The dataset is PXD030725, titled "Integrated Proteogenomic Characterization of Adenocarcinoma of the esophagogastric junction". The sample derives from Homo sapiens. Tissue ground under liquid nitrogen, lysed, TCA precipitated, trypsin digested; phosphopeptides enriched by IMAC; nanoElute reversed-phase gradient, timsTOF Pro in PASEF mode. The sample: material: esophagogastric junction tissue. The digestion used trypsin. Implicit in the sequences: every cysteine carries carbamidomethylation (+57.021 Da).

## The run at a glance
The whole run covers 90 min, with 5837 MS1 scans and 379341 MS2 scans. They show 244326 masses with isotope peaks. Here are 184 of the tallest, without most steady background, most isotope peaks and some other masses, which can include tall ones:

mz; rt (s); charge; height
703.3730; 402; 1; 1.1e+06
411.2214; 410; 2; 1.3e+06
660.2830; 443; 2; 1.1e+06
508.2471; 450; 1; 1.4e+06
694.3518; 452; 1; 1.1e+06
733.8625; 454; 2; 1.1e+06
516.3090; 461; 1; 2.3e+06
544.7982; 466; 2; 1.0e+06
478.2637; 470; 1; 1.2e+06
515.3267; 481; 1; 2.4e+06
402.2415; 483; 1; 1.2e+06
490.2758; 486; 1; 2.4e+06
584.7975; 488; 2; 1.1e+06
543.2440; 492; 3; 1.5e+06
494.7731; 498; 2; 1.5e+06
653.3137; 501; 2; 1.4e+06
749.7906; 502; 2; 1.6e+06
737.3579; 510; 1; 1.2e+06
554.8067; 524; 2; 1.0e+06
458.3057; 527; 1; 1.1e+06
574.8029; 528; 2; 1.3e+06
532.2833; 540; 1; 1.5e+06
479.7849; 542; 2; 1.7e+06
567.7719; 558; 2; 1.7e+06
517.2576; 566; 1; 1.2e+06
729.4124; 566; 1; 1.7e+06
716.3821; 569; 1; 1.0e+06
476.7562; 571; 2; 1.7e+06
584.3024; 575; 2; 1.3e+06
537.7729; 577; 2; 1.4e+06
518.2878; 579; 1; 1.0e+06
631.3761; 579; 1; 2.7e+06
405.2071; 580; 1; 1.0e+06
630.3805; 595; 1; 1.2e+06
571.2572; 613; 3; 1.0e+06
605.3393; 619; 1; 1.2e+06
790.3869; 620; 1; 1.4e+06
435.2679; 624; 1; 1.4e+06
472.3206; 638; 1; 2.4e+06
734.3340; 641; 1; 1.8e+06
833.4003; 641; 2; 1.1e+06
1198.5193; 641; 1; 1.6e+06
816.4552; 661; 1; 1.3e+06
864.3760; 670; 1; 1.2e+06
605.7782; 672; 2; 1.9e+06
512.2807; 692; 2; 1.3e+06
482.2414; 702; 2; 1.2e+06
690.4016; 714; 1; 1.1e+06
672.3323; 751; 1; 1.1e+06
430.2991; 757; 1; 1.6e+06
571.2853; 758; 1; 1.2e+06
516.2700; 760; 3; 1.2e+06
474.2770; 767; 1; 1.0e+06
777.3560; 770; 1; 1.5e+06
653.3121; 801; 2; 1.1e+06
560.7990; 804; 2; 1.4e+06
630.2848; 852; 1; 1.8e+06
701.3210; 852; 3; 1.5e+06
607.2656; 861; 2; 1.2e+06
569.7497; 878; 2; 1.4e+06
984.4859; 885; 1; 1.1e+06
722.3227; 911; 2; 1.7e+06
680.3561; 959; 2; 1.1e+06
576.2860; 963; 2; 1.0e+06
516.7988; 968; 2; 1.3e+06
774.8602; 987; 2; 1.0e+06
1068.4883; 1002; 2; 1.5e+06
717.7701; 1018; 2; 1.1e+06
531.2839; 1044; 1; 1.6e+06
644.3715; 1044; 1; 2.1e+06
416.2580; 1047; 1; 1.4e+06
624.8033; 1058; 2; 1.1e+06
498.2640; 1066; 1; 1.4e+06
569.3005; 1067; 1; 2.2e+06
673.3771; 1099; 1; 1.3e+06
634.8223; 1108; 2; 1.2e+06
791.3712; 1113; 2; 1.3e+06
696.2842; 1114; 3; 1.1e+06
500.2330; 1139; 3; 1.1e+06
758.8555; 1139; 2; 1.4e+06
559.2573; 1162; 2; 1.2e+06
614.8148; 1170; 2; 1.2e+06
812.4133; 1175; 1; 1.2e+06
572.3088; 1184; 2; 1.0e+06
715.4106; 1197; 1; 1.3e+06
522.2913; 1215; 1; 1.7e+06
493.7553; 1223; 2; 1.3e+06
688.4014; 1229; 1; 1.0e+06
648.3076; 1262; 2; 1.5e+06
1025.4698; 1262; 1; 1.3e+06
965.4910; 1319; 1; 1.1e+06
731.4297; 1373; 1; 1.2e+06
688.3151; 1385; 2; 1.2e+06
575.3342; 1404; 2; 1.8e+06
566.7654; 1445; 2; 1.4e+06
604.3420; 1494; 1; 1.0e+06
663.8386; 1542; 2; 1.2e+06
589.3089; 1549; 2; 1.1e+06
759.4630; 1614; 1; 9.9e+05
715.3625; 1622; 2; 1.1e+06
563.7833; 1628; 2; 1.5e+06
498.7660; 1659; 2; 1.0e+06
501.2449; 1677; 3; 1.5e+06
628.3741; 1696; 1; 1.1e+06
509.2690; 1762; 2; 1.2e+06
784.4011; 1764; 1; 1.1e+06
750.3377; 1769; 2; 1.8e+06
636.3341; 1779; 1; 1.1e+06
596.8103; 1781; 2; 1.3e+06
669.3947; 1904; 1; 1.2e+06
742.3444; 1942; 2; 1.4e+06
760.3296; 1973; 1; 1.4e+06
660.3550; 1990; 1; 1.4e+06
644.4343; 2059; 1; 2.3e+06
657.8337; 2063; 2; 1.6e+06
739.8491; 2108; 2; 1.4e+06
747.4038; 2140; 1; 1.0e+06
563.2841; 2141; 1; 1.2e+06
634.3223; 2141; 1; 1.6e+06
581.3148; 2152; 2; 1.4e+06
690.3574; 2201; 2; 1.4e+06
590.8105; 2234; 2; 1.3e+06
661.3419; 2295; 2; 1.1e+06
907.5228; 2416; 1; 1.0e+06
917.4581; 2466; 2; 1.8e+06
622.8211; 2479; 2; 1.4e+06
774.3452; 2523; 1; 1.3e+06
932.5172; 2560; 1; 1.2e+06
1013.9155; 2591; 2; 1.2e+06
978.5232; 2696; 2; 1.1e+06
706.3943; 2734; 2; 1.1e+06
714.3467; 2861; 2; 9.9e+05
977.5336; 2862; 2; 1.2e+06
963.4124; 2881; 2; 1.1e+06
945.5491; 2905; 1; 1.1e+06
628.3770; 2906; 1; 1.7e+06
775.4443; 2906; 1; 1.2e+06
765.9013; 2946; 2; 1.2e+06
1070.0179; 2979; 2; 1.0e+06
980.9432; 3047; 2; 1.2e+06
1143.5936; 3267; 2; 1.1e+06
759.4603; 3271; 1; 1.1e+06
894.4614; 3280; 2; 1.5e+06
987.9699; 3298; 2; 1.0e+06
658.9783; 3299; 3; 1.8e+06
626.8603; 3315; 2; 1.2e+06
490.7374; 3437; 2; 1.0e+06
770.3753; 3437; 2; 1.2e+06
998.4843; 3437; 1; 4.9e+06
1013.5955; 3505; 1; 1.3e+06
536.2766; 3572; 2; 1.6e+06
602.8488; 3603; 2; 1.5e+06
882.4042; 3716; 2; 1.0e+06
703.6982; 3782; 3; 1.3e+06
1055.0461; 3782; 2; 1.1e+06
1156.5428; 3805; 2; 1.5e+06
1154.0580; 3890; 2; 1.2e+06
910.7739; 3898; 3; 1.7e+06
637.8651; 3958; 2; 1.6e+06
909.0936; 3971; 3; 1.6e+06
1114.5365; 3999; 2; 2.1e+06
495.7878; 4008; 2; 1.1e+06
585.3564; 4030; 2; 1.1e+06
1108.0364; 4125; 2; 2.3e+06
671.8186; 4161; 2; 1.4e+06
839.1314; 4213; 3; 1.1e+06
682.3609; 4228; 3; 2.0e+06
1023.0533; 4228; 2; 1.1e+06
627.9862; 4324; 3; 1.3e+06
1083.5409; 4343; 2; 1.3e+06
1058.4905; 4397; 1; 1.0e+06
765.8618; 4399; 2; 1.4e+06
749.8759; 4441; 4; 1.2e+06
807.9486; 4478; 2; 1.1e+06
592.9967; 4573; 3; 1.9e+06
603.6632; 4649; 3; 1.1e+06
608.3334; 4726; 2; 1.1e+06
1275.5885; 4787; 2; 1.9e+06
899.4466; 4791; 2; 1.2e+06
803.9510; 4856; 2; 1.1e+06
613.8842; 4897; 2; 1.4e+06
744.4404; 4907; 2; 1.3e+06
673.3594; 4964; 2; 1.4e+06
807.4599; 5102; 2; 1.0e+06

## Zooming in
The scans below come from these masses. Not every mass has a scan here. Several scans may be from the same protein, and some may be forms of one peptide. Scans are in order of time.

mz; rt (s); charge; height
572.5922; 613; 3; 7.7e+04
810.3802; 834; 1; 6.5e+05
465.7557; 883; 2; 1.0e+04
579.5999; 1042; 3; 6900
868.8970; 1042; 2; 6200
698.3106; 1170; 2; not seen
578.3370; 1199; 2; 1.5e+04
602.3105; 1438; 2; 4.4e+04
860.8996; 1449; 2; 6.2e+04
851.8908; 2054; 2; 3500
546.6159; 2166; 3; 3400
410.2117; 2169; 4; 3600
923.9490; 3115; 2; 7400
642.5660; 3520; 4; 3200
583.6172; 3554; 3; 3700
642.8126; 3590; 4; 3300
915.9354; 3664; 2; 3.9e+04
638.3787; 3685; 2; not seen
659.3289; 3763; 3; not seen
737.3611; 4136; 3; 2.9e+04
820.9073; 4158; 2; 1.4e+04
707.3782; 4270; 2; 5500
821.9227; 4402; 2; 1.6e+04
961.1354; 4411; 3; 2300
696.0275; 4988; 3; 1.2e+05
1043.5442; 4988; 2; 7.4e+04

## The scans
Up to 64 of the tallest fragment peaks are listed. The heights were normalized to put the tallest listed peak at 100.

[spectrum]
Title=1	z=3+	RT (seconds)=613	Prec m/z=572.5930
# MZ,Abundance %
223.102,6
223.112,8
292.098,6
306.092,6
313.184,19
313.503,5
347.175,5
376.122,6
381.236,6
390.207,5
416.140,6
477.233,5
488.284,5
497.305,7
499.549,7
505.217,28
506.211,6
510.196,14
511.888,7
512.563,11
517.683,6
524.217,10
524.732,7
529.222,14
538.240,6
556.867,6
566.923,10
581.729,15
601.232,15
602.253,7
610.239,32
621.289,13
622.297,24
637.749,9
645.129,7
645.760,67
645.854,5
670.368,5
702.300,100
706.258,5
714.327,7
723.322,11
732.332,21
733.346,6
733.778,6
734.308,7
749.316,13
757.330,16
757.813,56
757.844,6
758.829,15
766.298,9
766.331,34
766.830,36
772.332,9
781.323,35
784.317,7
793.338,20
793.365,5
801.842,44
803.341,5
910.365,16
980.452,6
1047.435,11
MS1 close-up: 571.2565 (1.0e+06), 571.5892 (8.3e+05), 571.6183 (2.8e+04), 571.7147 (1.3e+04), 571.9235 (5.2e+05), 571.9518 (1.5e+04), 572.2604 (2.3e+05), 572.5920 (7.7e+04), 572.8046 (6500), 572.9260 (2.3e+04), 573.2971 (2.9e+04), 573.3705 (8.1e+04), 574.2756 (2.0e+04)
Fragment matches:
y3+ +SQR	390.207
y4+ +S	477.233
y6+ +GS	621.289
y7+ +C	781.323
y8+ +E	910.365
y9+ +H	1047.435
y9++	524.217
y10++ +D	581.729
y11++ +G	610.239
y12++ +A	645.760
y13++ +L	702.300
y14++ +Q	766.331
y15++ +A	801.842
b3+ +LAQ	313.184
b5+ +LA	497.305
y11-H2O++	601.232
y14-H2O++	757.330
y14-NH3++	757.813
y15-NH3++	793.338
p-NH3+++	566.923
y14++ isotope	766.830
Interpretation: LAQLAGDHECGSSSQR (99%)
From: Inner nuclear membrane protein Man1 (LEMD3, Q9Y2U8)

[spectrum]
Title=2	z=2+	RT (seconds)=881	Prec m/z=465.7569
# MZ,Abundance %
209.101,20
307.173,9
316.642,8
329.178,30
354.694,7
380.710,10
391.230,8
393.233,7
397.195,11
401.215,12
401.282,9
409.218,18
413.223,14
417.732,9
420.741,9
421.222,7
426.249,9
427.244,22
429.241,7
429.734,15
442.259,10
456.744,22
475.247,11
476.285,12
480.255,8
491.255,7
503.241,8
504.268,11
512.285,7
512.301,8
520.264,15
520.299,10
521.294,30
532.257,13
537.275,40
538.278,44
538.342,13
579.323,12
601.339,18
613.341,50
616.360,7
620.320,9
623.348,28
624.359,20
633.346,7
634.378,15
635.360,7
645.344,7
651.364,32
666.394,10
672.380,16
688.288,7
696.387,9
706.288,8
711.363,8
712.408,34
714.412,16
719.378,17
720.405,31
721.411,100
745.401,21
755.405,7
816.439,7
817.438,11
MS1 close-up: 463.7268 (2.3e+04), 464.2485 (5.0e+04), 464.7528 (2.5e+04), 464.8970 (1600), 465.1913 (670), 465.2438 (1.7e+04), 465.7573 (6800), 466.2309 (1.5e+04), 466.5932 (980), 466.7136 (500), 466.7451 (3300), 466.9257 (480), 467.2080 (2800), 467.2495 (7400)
Fragment matches:
y3+ +THR	413.223
y5+ +TV	613.341
y5++	307.173
y6+ +V	712.408
b4-H2O+	401.215
b6-H2O+	601.339
Interpretation: AFVTVTHR (90%)
From: Inner nuclear membrane protein Man1 (LEMD3, Q9Y2U8)

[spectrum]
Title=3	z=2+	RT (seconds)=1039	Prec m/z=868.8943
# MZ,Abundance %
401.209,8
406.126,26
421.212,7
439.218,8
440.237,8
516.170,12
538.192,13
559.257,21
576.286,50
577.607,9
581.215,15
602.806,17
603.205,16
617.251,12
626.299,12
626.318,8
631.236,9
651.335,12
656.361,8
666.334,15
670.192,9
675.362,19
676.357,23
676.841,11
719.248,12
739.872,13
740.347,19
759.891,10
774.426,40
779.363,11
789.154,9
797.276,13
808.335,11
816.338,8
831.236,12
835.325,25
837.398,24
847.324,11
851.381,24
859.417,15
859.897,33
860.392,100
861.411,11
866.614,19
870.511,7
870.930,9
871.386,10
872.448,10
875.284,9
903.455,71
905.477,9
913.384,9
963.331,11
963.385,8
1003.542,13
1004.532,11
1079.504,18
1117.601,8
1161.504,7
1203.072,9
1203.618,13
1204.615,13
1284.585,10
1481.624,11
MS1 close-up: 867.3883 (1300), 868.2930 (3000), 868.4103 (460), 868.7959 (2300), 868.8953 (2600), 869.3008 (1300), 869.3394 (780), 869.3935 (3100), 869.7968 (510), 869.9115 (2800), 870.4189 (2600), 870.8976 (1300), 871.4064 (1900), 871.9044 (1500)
Fragment matches:
y4+	576.286
y5+ +V	675.362
y6+ +V	774.426
y7+ +E	903.455
y10+ +SNV	1203.618
y11++ +Q	666.334
b3+ +EEM(+15.99)	406.126
b8+	963.385
b10+ +VV	1161.504
y3-H2O+	421.212
y4-NH3+	559.257
b4-H2O+	516.170
b5-H2O+	603.205
p-H2O++	859.897
p-NH3++	860.392
y10+ isotope	1204.615
Interpretation: EEM(+15.99)QSNVEVVHTYR (90%)
From: Protein NDRG1 (NDRG1, Q92597)

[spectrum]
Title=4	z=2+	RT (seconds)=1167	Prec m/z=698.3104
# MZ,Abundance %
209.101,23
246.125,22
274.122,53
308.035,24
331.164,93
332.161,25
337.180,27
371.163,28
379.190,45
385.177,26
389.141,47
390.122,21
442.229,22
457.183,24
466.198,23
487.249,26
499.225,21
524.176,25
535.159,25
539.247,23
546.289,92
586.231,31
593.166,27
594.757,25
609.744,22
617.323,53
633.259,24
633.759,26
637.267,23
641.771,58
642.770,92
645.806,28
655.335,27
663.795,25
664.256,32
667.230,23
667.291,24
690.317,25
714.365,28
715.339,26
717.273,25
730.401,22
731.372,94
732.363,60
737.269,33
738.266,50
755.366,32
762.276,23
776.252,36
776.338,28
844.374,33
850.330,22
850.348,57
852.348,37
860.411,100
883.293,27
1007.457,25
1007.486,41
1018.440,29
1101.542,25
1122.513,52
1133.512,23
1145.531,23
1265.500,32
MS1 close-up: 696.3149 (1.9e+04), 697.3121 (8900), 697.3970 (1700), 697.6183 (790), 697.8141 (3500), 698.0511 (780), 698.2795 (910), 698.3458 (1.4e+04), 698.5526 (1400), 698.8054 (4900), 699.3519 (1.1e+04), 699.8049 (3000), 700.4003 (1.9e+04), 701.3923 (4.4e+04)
Fragment matches:
y3+ +PQS	331.164
y5+ +SK	546.289
y6+ +A	617.323
y7+ +N	731.372
y8+ +E	860.411
y9+ +F	1007.486
y10+ +D	1122.513
y11++ +C	641.771
b2+ +IC	274.122
b7+	850.348
y4-NH3+	442.229
y11-NH3+	1265.500
y11-NH3++	633.259
b6-NH3+	762.276
b11-NH3++	637.267
a2+	246.125
y11-NH3++ isotope	633.759
Interpretation: ICDFENASKPQS (99%)
From: Peroxisomal multifunctional enzyme type 2 (HSD17B4, P51659)

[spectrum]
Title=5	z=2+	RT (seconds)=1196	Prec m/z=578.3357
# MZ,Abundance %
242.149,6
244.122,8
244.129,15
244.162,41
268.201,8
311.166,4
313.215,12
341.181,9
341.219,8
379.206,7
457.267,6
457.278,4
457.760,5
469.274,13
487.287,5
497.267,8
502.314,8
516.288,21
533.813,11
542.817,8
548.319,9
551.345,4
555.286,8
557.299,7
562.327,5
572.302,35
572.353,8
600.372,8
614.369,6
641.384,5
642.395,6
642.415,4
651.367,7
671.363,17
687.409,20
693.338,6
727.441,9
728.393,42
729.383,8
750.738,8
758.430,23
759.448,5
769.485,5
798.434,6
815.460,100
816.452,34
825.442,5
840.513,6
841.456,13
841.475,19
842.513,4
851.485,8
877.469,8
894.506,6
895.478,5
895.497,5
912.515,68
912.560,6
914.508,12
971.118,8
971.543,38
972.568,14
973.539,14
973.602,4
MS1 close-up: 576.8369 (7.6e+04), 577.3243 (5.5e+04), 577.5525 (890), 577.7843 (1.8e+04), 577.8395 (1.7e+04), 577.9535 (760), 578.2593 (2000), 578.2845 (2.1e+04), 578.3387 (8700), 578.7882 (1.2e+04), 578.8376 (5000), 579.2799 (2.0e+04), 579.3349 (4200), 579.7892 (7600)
Fragment matches:
y2+ +PK	244.162
y4+ +KD	487.287
y5+ +I	600.372
y6+ +S	687.409
y7+ +A	758.430
y8+ +G	815.460
y9+ +V	914.508
y9++	457.760
y10+ +G	971.543
y11++ +L	542.817
b3+ +ALG	242.149
b4+ +V	341.219
b6+ +GA	469.274
b10+	912.515
y3-H2O+	341.181
y8-NH3+	798.434
y11-H2O++	533.813
b8-H2O+	651.367
b10-H2O+	894.506
b10-NH3+	895.497
int KD	244.129
Interpretation: ALGVGASIKDPK (99%)
From: Peroxisomal multifunctional enzyme type 2 (HSD17B4, P51659)

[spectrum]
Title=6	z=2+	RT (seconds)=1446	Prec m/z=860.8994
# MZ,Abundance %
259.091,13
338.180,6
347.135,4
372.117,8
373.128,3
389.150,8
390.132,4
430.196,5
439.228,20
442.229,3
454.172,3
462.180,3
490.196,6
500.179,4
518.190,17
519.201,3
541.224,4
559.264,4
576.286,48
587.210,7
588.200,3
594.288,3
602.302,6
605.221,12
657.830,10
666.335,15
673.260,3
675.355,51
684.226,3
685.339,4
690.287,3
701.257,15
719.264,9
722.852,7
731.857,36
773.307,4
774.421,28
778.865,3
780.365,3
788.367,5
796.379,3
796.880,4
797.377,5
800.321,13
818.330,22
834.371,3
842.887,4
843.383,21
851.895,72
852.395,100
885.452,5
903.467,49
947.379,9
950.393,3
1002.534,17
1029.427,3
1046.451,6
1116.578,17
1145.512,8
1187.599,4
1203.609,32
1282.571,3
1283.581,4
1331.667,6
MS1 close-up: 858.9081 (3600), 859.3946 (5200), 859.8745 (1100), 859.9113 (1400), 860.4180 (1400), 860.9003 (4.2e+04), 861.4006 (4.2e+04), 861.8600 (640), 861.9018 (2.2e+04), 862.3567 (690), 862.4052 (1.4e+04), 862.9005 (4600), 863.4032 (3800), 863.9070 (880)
Relative to scan 3, the neutral mass is about 15.99 Da lighter. The peaks in common include scan 3's y4+, y5+, y6+, y7+, y10+ and y11++. Moved by the same mass: scan 3's b3+ to 390.132, b8+ to 947.379, b10+ to 1145.512.
Fragment matches:
y2+ +YR	338.180
y3+ +T	439.228
y4+ +H	576.286
y5+ +V	675.355
y6+ +V	774.421
y7+ +E	903.467
y8+ +V	1002.534
y9+ +N	1116.578
y10+ +S	1203.609
y10++	602.302
y11+ +Q	1331.667
y11++	666.335
y12++ +M	731.857
y13++ +E	796.379
b2+ +EE	259.091
b3+ +M	390.132
b4+ +Q	518.190
b5+ +S	605.221
b6+ +N	719.264
b7+ +V	818.330
b8+ +E	947.379
b9+ +V	1046.451
b10+ +V	1145.512
b11+ +H	1282.571
y4-NH3+	559.264
y7-H2O+	885.452
y11-NH3++	657.830
y12-H2O++	722.852
b3-H2O+	372.117
b4-H2O+	500.179
b5-H2O+	587.210
b5-NH3+	588.200
b6-H2O+	701.257
b7-H2O+	800.321
a4+	490.196
p-H2O++	851.895
int MQS	347.135
int EMQ	389.150
int NVEV	442.229
y13++ isotope	796.880
y13++ 2nd isotope	797.377
p-H2O++ isotope	852.395
b11+ isotope	1283.581
Interpretation: EEMQSNVEVVHTYR (99%)
From: Protein NDRG1 (NDRG1, Q92597)

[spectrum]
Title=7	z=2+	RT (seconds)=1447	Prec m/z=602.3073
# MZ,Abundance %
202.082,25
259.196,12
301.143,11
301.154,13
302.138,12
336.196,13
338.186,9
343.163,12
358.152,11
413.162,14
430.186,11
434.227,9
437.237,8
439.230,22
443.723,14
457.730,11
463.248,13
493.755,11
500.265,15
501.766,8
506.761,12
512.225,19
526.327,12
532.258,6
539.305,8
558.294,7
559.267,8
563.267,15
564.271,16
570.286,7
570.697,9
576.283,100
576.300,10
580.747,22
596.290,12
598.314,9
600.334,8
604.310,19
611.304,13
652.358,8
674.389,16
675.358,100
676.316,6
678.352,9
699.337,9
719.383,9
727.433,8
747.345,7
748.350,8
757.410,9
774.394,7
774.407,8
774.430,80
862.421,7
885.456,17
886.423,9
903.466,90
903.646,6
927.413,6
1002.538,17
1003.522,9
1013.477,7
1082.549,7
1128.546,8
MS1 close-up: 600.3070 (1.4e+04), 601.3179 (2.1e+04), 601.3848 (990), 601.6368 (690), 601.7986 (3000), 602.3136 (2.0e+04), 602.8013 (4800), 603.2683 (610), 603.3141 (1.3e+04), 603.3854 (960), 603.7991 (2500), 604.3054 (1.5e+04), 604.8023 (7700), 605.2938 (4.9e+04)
Against scan 6, this peptide measures about 517.18 Da lighter. Shared peaks include scan 6's y2+, y3+, y4+, y5+, y6+, y7+ and y8+. Shifted by that mass: scan 6's b6+ to 202.082 (b2+ here), b7+ to 301.154 (b3+ here), b8+ to 430.186 (b4+ here).
Fragment matches:
y2+ +YR	338.186
y3+ +T	439.230
y4+ +H	576.283
y5+ +V	675.358
y6+ +V	774.430
y7+ +E	903.466
y8+ +V	1002.538
y8++	501.766
b2+ +SN	202.082
b3+ +V	301.154
b4+ +E	430.186
y4-NH3+	559.267
y6-NH3+	757.410
y7-H2O+	885.456
y7-NH3++	443.723
b4-NH3+	413.162
b6-NH3+	611.304
b7-NH3+	748.350
int NVE	343.163
Interpretation: SNVEVVHTYR (99%)
From: Protein NDRG1 (NDRG1, Q92597)

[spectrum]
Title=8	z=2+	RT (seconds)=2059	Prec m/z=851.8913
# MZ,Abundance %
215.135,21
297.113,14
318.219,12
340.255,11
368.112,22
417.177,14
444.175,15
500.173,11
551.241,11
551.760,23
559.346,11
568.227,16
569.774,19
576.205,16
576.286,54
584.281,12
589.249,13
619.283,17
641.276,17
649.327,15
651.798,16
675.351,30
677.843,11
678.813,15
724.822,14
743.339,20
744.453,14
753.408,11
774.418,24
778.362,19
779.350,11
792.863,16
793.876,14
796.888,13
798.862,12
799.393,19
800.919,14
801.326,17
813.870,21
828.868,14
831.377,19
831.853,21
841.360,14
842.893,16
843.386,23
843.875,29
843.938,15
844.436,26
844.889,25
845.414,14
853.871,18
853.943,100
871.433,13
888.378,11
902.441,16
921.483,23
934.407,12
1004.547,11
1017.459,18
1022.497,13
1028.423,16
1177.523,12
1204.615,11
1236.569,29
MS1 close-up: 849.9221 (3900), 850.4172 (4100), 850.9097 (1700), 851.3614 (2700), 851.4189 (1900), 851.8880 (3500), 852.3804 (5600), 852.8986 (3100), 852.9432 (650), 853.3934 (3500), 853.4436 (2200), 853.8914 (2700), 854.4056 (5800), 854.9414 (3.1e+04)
Fragment matches:
y4+	576.286
y5+ +V	675.351
y6+ +V	774.418
b4+	500.173
b9+	1028.423
p-H2O++	842.893
p-NH3++	843.386
Interpretation: (-18.01)-EEMQSNVEVVHTYR (35%)
From: Protein NDRG1 (NDRG1, Q92597), if the peptide is right

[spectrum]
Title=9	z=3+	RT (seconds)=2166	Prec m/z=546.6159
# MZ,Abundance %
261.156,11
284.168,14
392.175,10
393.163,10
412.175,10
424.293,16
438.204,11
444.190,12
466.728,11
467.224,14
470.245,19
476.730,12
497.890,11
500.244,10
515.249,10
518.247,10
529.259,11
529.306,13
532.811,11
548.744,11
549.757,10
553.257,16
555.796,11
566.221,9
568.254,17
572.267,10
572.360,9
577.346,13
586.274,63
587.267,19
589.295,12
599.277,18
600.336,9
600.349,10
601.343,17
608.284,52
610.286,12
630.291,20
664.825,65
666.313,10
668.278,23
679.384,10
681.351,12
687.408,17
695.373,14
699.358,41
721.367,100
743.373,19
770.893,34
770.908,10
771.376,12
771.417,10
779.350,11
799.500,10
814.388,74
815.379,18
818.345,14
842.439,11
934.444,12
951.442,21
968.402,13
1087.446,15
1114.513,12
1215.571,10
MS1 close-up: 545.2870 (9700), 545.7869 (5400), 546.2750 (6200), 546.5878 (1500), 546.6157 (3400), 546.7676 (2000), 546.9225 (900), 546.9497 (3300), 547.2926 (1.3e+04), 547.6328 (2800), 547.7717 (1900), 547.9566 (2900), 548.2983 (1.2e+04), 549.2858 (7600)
Fragment matches:
y2+ +HK	284.168
y4+ +MN	529.259
y5+ +G	586.274
y6+ +I	699.358
y7+ +D	814.388
y8+ +H	951.442
y9+ +Y	1114.513
y10+ +T	1215.571
y10++	608.284
y11++ +L	664.825
y12++ +I	721.367
y13++ +V	770.908
b6+	687.408
b8++ +HD	470.245
y8-H2O++	467.224
y9-H2O++	548.744
y10-H2O++	599.277
Interpretation: PVILTYHDIGMNHK (99%)
From: Protein NDRG1 (NDRG1, Q92597)

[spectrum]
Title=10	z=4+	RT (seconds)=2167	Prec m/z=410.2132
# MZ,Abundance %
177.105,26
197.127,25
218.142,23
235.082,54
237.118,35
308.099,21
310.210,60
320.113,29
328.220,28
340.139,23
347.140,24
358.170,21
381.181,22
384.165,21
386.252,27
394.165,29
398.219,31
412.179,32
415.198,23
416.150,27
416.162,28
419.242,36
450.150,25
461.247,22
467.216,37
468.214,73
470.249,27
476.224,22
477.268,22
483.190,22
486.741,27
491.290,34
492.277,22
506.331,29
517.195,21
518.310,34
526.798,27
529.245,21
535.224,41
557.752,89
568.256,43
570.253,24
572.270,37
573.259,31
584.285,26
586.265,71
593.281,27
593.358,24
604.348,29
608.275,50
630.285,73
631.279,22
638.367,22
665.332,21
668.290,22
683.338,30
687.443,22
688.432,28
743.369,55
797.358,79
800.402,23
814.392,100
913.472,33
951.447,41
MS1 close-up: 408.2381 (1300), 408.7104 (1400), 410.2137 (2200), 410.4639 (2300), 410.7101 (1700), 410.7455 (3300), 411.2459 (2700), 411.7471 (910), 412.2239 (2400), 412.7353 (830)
Same neutral mass as scan 9, in a different charge state and at about the same time. Shared peaks include that scan's b8++, y5+, y7+, y8+ and y10++.
Fragment matches:
y3+ +NHK	398.219
y4+ +M	529.245
y5+ +G	586.265
y7+ +DI	814.392
y8+ +H	951.447
y8++	476.224
y9++ +Y	557.752
y10++ +T	608.275
b2+ +PV	197.127
b3+ +I	310.210
b8++	470.249
b9++ +I	526.798
y3-NH3+	381.181
y7-NH3+	797.358
y8-H2O++	467.216
b5-H2O+	506.331
b8-H2O++	461.247
int ILT	328.220
Interpretation: PVILTYHDIGMNHK (99%)
From: Protein NDRG1 (NDRG1, Q92597)

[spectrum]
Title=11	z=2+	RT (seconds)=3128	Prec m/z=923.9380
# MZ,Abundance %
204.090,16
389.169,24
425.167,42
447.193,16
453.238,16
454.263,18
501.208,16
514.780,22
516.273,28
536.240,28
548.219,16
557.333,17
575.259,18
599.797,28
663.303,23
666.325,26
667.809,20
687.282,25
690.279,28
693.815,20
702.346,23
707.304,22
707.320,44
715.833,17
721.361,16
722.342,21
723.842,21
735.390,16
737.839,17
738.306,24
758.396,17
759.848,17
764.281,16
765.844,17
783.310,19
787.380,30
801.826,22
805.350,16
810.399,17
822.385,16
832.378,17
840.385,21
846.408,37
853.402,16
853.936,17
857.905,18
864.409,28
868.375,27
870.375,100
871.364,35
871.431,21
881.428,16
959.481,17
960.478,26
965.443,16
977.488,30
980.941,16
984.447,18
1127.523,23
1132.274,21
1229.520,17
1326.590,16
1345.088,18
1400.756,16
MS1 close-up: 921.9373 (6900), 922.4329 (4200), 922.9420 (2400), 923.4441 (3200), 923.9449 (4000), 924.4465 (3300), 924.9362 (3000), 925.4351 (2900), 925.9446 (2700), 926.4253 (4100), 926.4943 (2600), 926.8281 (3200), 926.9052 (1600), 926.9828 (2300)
Fragment matches:
y4+	389.169
y5+ +F	536.240
y7+ +GN	707.304
y8+ +Y	870.375
y11+ +SGI	1127.523
b9+	864.409
b10+ +I	977.488
y7-NH3+	690.279
b7-H2O+	702.346
b9-H2O+	846.408
b10-H2O+	959.481
int NFGQ	447.193
Interpretation: IIM(+15.99)TSSASGIYGNFGQAN (85%)
From: Peroxisomal multifunctional enzyme type 2 (HSD17B4, P51659)

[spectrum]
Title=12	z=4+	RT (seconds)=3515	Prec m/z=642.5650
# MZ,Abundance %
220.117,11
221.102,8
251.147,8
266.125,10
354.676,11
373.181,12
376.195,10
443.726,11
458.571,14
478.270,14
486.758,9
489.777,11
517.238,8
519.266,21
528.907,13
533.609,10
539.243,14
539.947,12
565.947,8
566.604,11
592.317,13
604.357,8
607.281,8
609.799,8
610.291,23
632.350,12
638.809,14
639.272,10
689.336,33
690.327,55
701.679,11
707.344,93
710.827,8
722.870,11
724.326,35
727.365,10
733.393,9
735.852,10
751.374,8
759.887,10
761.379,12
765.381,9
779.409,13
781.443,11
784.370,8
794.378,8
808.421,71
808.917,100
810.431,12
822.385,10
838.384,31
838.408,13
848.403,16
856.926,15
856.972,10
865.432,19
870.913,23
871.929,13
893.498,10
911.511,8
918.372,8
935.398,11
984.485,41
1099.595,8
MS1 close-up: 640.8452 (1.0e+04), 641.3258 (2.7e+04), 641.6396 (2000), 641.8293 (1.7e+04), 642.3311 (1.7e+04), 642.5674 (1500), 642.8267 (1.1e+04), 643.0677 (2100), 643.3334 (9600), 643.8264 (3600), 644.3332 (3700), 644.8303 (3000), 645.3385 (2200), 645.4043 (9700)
Fragment matches:
y3+ +NSR	376.195
y5+ +AY	610.291
y6+ +N	724.326
y8+ +FI	984.485
y13++	759.887
y14++ +P	808.421
y15++ +N	865.432
b2+ +QH	266.125
b4+ +IV	478.270
b5+ +N	592.317
b6+ +D	707.344
b7+ +M	838.384
b13++	735.852
y12-NH3++	722.870
y13-NH3++	751.374
b6-H2O+	689.336
b6-NH3+	690.327
b8-NH3+	935.398
b15-H2O++	856.926
int HI	251.147
int PGNLH	519.266
int PGNLHL	632.350
y14++ isotope	808.917
Interpretation: QHIVNDMNPGNLHLFINAYNSR (99%)
From: Protein NDRG1 (NDRG1, Q92597)

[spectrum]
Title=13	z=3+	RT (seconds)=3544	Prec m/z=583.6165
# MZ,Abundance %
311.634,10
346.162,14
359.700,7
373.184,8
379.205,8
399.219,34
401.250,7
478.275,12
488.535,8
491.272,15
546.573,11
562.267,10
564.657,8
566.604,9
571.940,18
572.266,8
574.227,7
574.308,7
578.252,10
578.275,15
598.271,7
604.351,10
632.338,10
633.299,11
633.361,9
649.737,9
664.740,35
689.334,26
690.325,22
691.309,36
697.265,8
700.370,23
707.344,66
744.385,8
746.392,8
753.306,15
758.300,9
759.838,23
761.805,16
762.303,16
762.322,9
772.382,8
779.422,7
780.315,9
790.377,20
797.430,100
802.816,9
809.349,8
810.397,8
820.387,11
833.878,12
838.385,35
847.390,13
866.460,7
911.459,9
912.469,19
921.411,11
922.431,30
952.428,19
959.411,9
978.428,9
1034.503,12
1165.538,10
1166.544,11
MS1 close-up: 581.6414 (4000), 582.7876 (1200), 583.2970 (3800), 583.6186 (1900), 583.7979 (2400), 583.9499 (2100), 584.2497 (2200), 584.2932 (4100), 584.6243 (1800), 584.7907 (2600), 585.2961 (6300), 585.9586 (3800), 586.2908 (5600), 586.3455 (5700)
Against scan 12, this peptide measures about 818.40 Da lighter. Shared peaks include that scan's b4+, b6+ and b7+. Shifted by that mass, divided by the ion's charge: that scan's y14++ to 399.219 (y7++ here).
Fragment matches:
y6+	700.370
y7+ +P	797.430
y7++	399.219
y8+ +N	911.459
b3+ +QHI	379.205
b4+ +V	478.275
b6+ +ND	707.344
b7+ +M	838.385
b8+ +N	952.428
b5-H2O+	574.308
b6-H2O+	689.334
b6-NH3+	690.325
b7-H2O+	820.387
Interpretation: QHIVNDMNPGNLHLF (90%)
From: Protein NDRG1 (NDRG1, Q92597)

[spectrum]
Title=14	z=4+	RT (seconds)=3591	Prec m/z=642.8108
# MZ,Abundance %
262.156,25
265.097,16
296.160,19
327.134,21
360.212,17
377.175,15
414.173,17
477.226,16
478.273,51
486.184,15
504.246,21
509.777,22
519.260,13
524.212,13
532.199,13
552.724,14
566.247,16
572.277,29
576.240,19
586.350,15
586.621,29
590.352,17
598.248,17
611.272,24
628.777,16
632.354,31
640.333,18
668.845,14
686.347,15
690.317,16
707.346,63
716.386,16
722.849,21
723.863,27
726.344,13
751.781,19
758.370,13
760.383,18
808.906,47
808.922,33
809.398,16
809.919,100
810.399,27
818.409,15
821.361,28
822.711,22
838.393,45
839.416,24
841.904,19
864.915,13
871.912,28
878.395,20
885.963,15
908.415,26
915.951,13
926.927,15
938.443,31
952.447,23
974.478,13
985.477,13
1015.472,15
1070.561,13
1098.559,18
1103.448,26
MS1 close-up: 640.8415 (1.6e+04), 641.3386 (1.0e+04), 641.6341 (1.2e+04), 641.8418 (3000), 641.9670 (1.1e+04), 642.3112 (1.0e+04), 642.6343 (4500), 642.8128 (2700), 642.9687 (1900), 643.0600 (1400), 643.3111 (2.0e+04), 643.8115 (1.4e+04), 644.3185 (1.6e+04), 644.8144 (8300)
Relative to scan 12, this peptide measures about 0.98 Da heavier. The peaks in common include that scan's b4+, b6+ and b7+. Moved by the same mass, divided by the ion's charge: scan 12's y3+ to 377.175, y5+ to 611.272, y8+ to 985.477, y13++ to 760.383, y14++ to 808.906.
Fragment matches:
y2+ +SR	262.156
y3+ +N(+0.98)	377.175
y5+ +AY	611.272
y8+ +FIN	985.477
y9+ +L	1098.559
y13++	760.383
y14++ +P	808.906
b4+	478.273
b6+ +ND	707.346
b7+ +M	838.393
b8+ +N	952.447
b6-NH3+	690.317
b7-NH3+	821.361
int PGNLHL	632.354
Interpretation: QHIVNDMNPGNLHLFINAYN(+0.98)SR (85%)
From: Protein NDRG1 (NDRG1, Q92597)

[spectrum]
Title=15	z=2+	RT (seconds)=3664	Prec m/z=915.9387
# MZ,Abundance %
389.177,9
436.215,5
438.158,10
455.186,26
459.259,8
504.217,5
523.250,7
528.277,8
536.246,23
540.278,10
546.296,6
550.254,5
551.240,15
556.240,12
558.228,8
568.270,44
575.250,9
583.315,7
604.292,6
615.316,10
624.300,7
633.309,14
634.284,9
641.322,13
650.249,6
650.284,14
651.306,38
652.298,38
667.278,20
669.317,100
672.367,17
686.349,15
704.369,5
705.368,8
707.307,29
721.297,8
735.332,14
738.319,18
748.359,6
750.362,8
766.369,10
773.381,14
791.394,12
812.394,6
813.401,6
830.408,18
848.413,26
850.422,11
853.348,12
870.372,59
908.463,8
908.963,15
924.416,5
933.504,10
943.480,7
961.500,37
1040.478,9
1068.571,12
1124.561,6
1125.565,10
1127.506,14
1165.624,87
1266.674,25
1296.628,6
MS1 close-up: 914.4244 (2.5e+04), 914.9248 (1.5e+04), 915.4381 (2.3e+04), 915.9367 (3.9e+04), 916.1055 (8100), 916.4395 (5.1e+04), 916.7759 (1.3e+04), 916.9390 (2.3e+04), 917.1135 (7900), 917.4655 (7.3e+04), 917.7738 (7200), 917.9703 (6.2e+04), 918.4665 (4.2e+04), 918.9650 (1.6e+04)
Relative to scan 11, the neutral mass is about 16.00 Da lighter. The peaks in common include that scan's y4+, y5+, y7+, y8+ and y11+. Moved by the same mass: that scan's b9+ to 848.413, b10+ to 961.500.
Fragment matches:
y4+	389.177
y5+ +F	536.246
y6+ +N	650.284
y7+ +G	707.307
y8+ +Y	870.372
y10+ +GI	1040.478
y11+ +S	1127.506
b4+	459.259
b5+ +S	546.296
b7+ +SA	704.369
b8+ +S	791.394
b9+ +G	848.413
b10+ +I	961.500
b11+ +Y	1124.561
y8-NH3+	853.348
b5-H2O+	528.277
b6-H2O+	615.316
b7-H2O+	686.349
b8-H2O+	773.381
b9-H2O+	830.408
b10-H2O+	943.480
a10+	933.504
Interpretation: IIMTSSASGIYGNFGQAN (99%)
From: Peroxisomal multifunctional enzyme type 2 (HSD17B4, P51659)

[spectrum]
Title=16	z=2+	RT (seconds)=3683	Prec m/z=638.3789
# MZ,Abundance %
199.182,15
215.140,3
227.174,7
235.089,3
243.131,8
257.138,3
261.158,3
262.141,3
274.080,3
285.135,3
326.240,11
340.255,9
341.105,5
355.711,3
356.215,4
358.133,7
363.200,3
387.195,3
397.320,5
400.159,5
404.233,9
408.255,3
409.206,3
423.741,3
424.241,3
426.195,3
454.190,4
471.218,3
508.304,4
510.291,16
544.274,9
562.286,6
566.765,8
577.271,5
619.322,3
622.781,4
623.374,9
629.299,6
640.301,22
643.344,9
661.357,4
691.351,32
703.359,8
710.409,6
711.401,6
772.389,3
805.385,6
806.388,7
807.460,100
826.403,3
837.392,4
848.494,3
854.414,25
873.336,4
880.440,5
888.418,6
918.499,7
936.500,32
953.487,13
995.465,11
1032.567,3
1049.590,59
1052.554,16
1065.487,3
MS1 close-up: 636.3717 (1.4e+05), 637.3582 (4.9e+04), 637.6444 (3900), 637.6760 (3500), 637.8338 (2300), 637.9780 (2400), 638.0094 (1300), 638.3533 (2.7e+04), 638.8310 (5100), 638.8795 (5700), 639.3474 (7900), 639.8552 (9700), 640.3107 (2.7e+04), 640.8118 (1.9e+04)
Fragment matches:
y4+	510.291
y5+ +L	623.374
y6+ +S	710.409
y6++	355.711
y7+ +P	807.460
y7++	404.233
y8+ +E	936.500
y9+ +L	1049.590
b2+ +LI	227.174
b3+ +L	340.255
y8-H2O+	918.499
y9-NH3+	1032.567
a2+	199.182
int LE-CO	215.140
int LE	243.131
int ILE	356.215
int PSLYT	562.286
int PSLYTV	661.357
Interpretation: LILEPSLYTVK (99%)
From: Coatomer subunit zeta-1 (COPZ1, P61923)

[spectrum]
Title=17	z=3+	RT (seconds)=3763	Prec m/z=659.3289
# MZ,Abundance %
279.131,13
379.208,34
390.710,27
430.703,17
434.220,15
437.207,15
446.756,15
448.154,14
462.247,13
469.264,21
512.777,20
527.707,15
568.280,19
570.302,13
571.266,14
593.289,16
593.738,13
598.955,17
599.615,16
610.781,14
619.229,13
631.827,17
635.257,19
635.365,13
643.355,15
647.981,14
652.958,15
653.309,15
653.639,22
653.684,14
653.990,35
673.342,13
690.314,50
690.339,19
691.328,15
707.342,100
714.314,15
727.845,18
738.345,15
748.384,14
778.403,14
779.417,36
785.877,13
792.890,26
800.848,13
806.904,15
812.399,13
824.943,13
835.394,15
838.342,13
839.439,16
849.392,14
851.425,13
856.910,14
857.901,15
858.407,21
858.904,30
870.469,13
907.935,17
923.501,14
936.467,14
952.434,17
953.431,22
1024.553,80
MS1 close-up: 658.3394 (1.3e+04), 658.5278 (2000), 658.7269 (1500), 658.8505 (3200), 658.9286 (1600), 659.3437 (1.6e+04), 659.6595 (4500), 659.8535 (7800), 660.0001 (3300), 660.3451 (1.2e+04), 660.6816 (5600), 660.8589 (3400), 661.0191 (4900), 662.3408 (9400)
Fragment matches:
y5+	643.355
y7+ +NL	870.469
y9+ +PG	1024.553
y9++	512.777
b3+ +QHI	379.208
b6+ +VND	707.342
b8+ +MN	952.434
b11++ +PGN	610.781
b6-NH3+	690.314
b15-H2O++	856.910
Interpretation: QHIVNDMNPGNLHLFIN (45%)
From: Protein NDRG1 (NDRG1, Q92597), if the peptide is right

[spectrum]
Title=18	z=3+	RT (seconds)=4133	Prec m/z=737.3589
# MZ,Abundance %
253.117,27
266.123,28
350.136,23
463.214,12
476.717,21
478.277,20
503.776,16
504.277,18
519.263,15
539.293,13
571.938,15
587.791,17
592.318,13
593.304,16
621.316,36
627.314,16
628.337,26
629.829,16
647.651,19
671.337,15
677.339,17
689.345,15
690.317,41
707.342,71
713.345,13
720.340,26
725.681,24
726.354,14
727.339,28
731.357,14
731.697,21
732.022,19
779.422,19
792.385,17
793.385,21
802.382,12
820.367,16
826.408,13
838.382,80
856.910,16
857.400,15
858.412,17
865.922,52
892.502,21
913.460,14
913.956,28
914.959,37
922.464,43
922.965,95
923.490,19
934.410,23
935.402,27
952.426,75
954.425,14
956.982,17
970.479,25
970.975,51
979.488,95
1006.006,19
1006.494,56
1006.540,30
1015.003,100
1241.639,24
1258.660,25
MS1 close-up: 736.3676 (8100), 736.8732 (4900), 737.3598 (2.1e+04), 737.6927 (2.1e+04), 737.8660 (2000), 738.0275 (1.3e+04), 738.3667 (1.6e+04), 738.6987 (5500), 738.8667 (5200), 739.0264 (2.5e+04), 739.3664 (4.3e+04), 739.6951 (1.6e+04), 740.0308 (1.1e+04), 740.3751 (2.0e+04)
Compared with scan 12, the neutral mass is about 357.18 Da lighter. Shared peaks include that scan's b2+, b4+, b5+, b6+ and b7+. Shifted by that mass, divided by the ion's charge: scan 12's y5+ to 253.117 (y2+ here), y8+ to 627.314 (y5+ here), y14++ to 629.829 (y11++ here).
Fragment matches:
y2+ +AY	253.117
y5+ +FIN	627.314
y11+	1258.660
y11++	629.829
b2+ +QH	266.123
b4+ +IV	478.277
b5+ +N	592.318
b6+ +D	707.342
b7+ +M	838.382
b8+ +N	952.426
b8++	476.717
b14++	792.385
b15++ +F	865.922
b16++ +I	922.464
b17++ +N	979.488
b18++ +A	1015.003
y3-NH3+	350.136
y4-NH3+	463.214
y11-NH3+	1241.639
y11-NH3++	621.316
b6-NH3+	690.317
b7-H2O+	820.367
b8-H2O+	934.410
b8-NH3+	935.402
b13-NH3++	727.339
b15-H2O++	856.910
b15-NH3++	857.400
b16-H2O++	913.460
b16-NH3++	913.956
b17-H2O++	970.479
b17-NH3++	970.975
b18-H2O++	1006.006
b18-NH3++	1006.494
p-H2O+++	731.357
int PGNLH	519.263
p-H2O+++ isotope	731.697
b16++ isotope	922.965
Interpretation: QHIVNDMNPGNLHLFINAY (99%)
From: Protein NDRG1 (NDRG1, Q92597)

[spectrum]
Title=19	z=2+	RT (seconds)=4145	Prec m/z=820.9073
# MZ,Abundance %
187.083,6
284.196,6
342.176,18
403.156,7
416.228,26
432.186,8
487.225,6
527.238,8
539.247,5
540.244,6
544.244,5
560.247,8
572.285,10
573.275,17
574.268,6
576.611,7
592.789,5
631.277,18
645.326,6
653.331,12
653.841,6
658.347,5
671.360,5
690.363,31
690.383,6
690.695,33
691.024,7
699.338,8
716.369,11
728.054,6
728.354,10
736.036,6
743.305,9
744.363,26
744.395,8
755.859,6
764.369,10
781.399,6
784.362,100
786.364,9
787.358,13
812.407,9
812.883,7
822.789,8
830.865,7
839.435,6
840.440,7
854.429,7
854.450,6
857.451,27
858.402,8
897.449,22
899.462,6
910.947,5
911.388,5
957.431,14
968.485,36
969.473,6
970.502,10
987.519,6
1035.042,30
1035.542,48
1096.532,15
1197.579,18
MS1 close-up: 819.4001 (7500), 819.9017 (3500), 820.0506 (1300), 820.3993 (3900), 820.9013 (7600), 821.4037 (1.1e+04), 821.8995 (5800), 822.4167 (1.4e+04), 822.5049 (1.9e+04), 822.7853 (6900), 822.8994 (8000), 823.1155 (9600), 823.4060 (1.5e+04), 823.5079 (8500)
Fragment matches:
y3+ +VSH	342.176
y5+ +MV	572.285
y7+ +PD	784.362
y8+ +L	897.449
y9+ +A	968.485
y10+ +Q	1096.532
y11+ +T	1197.579
y14++ +SGW	764.369
b7+	744.363
b8+ +L	857.451
y14-NH3++	755.859
b8-H2O+	839.435
a7+	716.369
int SGWT	432.186
int WTQA	487.225
Interpretation: ISGWTQALPDMVVSH (99%)
From: Protein NDRG1 (NDRG1, Q92597)

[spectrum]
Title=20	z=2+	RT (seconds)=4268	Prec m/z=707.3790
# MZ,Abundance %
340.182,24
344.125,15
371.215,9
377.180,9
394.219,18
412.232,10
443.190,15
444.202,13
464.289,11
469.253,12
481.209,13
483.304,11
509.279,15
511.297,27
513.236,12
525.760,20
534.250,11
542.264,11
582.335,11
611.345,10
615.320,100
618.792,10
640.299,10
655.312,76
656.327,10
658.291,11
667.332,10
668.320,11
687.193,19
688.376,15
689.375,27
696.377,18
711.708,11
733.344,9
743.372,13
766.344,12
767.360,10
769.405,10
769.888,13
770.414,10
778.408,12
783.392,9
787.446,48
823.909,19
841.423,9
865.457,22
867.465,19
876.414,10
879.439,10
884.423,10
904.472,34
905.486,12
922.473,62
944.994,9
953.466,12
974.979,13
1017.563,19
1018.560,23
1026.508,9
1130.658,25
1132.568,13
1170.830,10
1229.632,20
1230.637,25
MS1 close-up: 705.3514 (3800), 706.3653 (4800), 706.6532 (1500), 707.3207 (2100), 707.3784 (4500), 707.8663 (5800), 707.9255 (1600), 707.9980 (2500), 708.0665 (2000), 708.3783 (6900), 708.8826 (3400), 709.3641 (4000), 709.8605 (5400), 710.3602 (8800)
Fragment matches:
y4+	464.289
y6+ +SH	688.376
y7+ +V	787.446
y7++	394.219
y9+ +MV	1017.563
y9++	509.279
y10+ +D	1132.568
y11+ +P	1229.632
y11++	615.320
y7-NH3+	770.414
int PDM	344.125
int PDMVV	542.264
y9+ isotope	1018.560
y11+ isotope	1230.637
Interpretation: ALPDMVVSHLFGK (99%)
From: Protein NDRG1 (NDRG1, Q92597)

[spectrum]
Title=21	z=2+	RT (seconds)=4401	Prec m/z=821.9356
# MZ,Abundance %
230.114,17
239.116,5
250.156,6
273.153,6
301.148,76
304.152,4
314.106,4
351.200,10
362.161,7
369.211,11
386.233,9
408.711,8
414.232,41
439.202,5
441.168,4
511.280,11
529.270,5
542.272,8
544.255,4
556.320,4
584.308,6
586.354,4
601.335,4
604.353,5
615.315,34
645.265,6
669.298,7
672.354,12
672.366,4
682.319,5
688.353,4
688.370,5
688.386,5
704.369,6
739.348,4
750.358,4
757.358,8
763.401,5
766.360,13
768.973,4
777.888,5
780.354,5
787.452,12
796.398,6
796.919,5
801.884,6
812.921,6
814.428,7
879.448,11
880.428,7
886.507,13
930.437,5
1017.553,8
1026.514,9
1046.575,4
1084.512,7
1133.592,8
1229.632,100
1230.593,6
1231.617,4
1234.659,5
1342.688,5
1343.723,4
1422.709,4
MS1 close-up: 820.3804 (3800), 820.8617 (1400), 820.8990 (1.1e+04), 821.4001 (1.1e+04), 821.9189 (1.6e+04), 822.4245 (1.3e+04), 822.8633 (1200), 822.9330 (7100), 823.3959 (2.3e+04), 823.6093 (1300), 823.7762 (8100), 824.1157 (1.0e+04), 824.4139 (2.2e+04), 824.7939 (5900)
Against scan 20, this peptide measures about 229.11 Da heavier. Shared peaks include scan 20's y6+, y7+, y9+, y11+ and y11++.
Fragment matches:
y3+ +FGK	351.200
y5+ +HL	601.335
y6+ +S	688.370
y7+ +V	787.452
y8+ +V	886.507
y9+ +M	1017.553
y11+ +PD	1229.632
y11++	615.315
y12+ +L	1342.688
b2+ +TQ	230.114
b3+ +A	301.148
b4+ +L	414.232
b5+ +P	511.280
b7+ +DM	757.358
y5-NH3+	584.308
b7-H2O+	739.348
b13-NH3+	1422.709
a3+	273.153
p-H2O++	812.921
Interpretation: TQALPDMVVSHLFGK (99%)
From: Protein NDRG1 (NDRG1, Q92597)

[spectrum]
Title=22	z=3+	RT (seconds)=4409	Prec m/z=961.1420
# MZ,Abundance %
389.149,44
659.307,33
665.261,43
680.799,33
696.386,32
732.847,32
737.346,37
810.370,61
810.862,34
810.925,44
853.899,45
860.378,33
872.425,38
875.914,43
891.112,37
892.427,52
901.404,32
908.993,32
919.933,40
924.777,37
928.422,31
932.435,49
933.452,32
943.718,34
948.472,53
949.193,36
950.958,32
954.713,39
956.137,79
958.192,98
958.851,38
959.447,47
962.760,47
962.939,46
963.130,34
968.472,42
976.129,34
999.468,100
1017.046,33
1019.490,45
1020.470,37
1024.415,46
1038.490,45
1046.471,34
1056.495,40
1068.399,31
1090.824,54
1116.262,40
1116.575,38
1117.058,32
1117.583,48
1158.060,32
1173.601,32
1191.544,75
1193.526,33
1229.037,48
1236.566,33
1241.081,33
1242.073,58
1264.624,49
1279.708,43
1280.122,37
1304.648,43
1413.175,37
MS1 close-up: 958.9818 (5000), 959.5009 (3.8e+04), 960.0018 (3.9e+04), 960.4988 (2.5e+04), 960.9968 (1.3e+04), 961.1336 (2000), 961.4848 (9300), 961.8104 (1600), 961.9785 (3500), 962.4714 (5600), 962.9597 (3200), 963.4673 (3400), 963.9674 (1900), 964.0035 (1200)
Fragment matches:
y22++	1173.601
y24++ +DF	1304.648
b3+ +ICD	389.149
b5+ +FE	665.261
b14++	810.370
b12-NH3++	680.799
Interpretation: ICDFENASKPQSIQ(+0.98)ESTGSIIEVLSK (15%); else ICDFEN(+0.98)ASKPQSIQESTGSIIEVLSK (5%); else ICDFENASKPQ(+0.98)SIQESTGSIIEVLSK (5%)
From: Peroxisomal multifunctional enzyme type 2 (HSD17B4, P51659), if the peptide is right

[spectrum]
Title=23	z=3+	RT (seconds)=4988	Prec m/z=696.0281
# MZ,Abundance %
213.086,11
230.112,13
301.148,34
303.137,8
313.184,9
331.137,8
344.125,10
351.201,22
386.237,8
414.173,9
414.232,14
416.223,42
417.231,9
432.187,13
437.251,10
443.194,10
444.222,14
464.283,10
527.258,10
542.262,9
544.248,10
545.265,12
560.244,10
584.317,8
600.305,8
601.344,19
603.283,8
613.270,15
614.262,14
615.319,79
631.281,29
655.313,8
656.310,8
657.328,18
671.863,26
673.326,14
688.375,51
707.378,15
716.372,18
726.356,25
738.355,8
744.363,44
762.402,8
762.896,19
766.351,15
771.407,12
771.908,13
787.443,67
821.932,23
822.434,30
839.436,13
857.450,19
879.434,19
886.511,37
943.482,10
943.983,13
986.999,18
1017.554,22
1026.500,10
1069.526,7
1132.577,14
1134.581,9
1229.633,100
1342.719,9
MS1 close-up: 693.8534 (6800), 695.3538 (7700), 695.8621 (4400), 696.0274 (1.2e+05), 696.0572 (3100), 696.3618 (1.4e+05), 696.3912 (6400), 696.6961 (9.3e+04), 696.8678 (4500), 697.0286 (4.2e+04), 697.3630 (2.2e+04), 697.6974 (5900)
Compared with scan 21, the neutral mass is about 443.21 Da heavier. Shared peaks include scan 21's y3+, y5+, y6+, y7+, y8+, y9+, y11+ and y11++. Shifted by that mass: scan 21's b2+ to 673.326 (b6+ here), b3+ to 744.363 (b7+ here), b4+ to 857.450 (b8+ here).
Fragment matches:
y3+ +FGK	351.201
y4+ +L	464.283
y5+ +H	601.344
y6+ +S	688.375
y7+ +V	787.443
y8+ +V	886.511
y9+ +M	1017.554
y10+ +D	1132.577
y11+ +P	1229.633
y11++	615.319
y12+ +L	1342.719
y12++	671.863
y13++ +A	707.378
y14++ +Q	771.407
y15++ +T	821.932
y17++ +GW	943.482
y18++ +S	986.999
b4+	444.222
b5+ +T	545.265
b6+ +Q	673.326
b7+ +A	744.363
b8+ +L	857.450
b10+ +PD	1069.526
y5-NH3+	584.317
y14-H2O++	762.402
y14-NH3++	762.896
b5-H2O+	527.258
b6-H2O+	655.313
b7-H2O+	726.356
b8-H2O+	839.436
a7+	716.372
int PD	213.086
int TQ	230.112
int TQA	301.148
int QAL	313.184
int SGW	331.137
int PDM	344.125
int TQAL	414.232
int SGWT	432.187
int VSHL	437.251
int PDMV	443.194
int PDMVV	542.262
y14++ isotope	771.908
y15++ isotope	822.434
y17++ isotope	943.983
Interpretation: ISGWTQALPDMVVSHLFGK (99%)
From: Protein NDRG1 (NDRG1, Q92597)

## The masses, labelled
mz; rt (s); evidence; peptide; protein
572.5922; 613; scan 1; LAQLAGDHECGSSSQR; LEMD3
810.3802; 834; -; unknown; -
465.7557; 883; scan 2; AFVTVTHR; LEMD3
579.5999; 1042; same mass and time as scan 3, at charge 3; EEM(+15.99)QSNVEVVHTYR; NDRG1
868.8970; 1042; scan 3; EEM(+15.99)QSNVEVVHTYR; NDRG1
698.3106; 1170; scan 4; ICDFENASKPQS; HSD17B4
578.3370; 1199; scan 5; ALGVGASIKDPK; HSD17B4
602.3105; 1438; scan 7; SNVEVVHTYR; NDRG1
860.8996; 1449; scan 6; EEMQSNVEVVHTYR; NDRG1
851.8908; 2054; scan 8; (-18.01)-EEMQSNVEVVHTYR (only a guess); NDRG1, if the peptide is right
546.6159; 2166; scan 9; PVILTYHDIGMNHK; NDRG1
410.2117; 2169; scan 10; PVILTYHDIGMNHK; NDRG1
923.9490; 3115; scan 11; IIM(+15.99)TSSASGIYGNFGQAN; HSD17B4
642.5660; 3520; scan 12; QHIVNDMNPGNLHLFINAYNSR; NDRG1
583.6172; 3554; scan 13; QHIVNDMNPGNLHLF; NDRG1
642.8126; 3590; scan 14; QHIVNDMNPGNLHLFINAYN(+0.98)SR; NDRG1
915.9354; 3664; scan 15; IIMTSSASGIYGNFGQAN; HSD17B4
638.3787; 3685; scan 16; LILEPSLYTVK; COPZ1
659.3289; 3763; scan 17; QHIVNDMNPGNLHLFIN (only a guess); NDRG1, if the peptide is right
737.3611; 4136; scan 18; QHIVNDMNPGNLHLFINAY; NDRG1
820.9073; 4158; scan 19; ISGWTQALPDMVVSH; NDRG1
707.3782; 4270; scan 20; ALPDMVVSHLFGK; NDRG1
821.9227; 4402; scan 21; TQALPDMVVSHLFGK; NDRG1
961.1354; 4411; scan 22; ICDFENASKPQSIQ(+0.98)ESTGSIIEVLSK (only a guess); HSD17B4, if the peptide is right
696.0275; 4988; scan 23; ISGWTQALPDMVVSHLFGK; NDRG1
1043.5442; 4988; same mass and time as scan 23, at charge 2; ISGWTQALPDMVVSHLFGK; NDRG1

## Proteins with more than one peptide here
- Scans 1 and 2: 2 peptides of Inner nuclear membrane protein Man1 (LEMD3, Q9Y2U8). These scans cover residues 538-553 and 627-634 of its 911 residues.
- Scans 3, 6, 7, 9, 10, 12, 13, 14, 18, 19, 20, 21 and 23: 10 peptides of Protein NDRG1 (NDRG1, Q92597). These scans cover residues 57-70 and 180-234 of its 394 residues. Scans 8 and 17 may belong here too.
- Scans 4, 5, 11 and 15: 3 peptides of Peroxisomal multifunctional enzyme type 2 (HSD17B4, P51659). These scans cover residues 146-163, 276-287 and 348-359 of its 736 residues. Scan 22 may belong here too.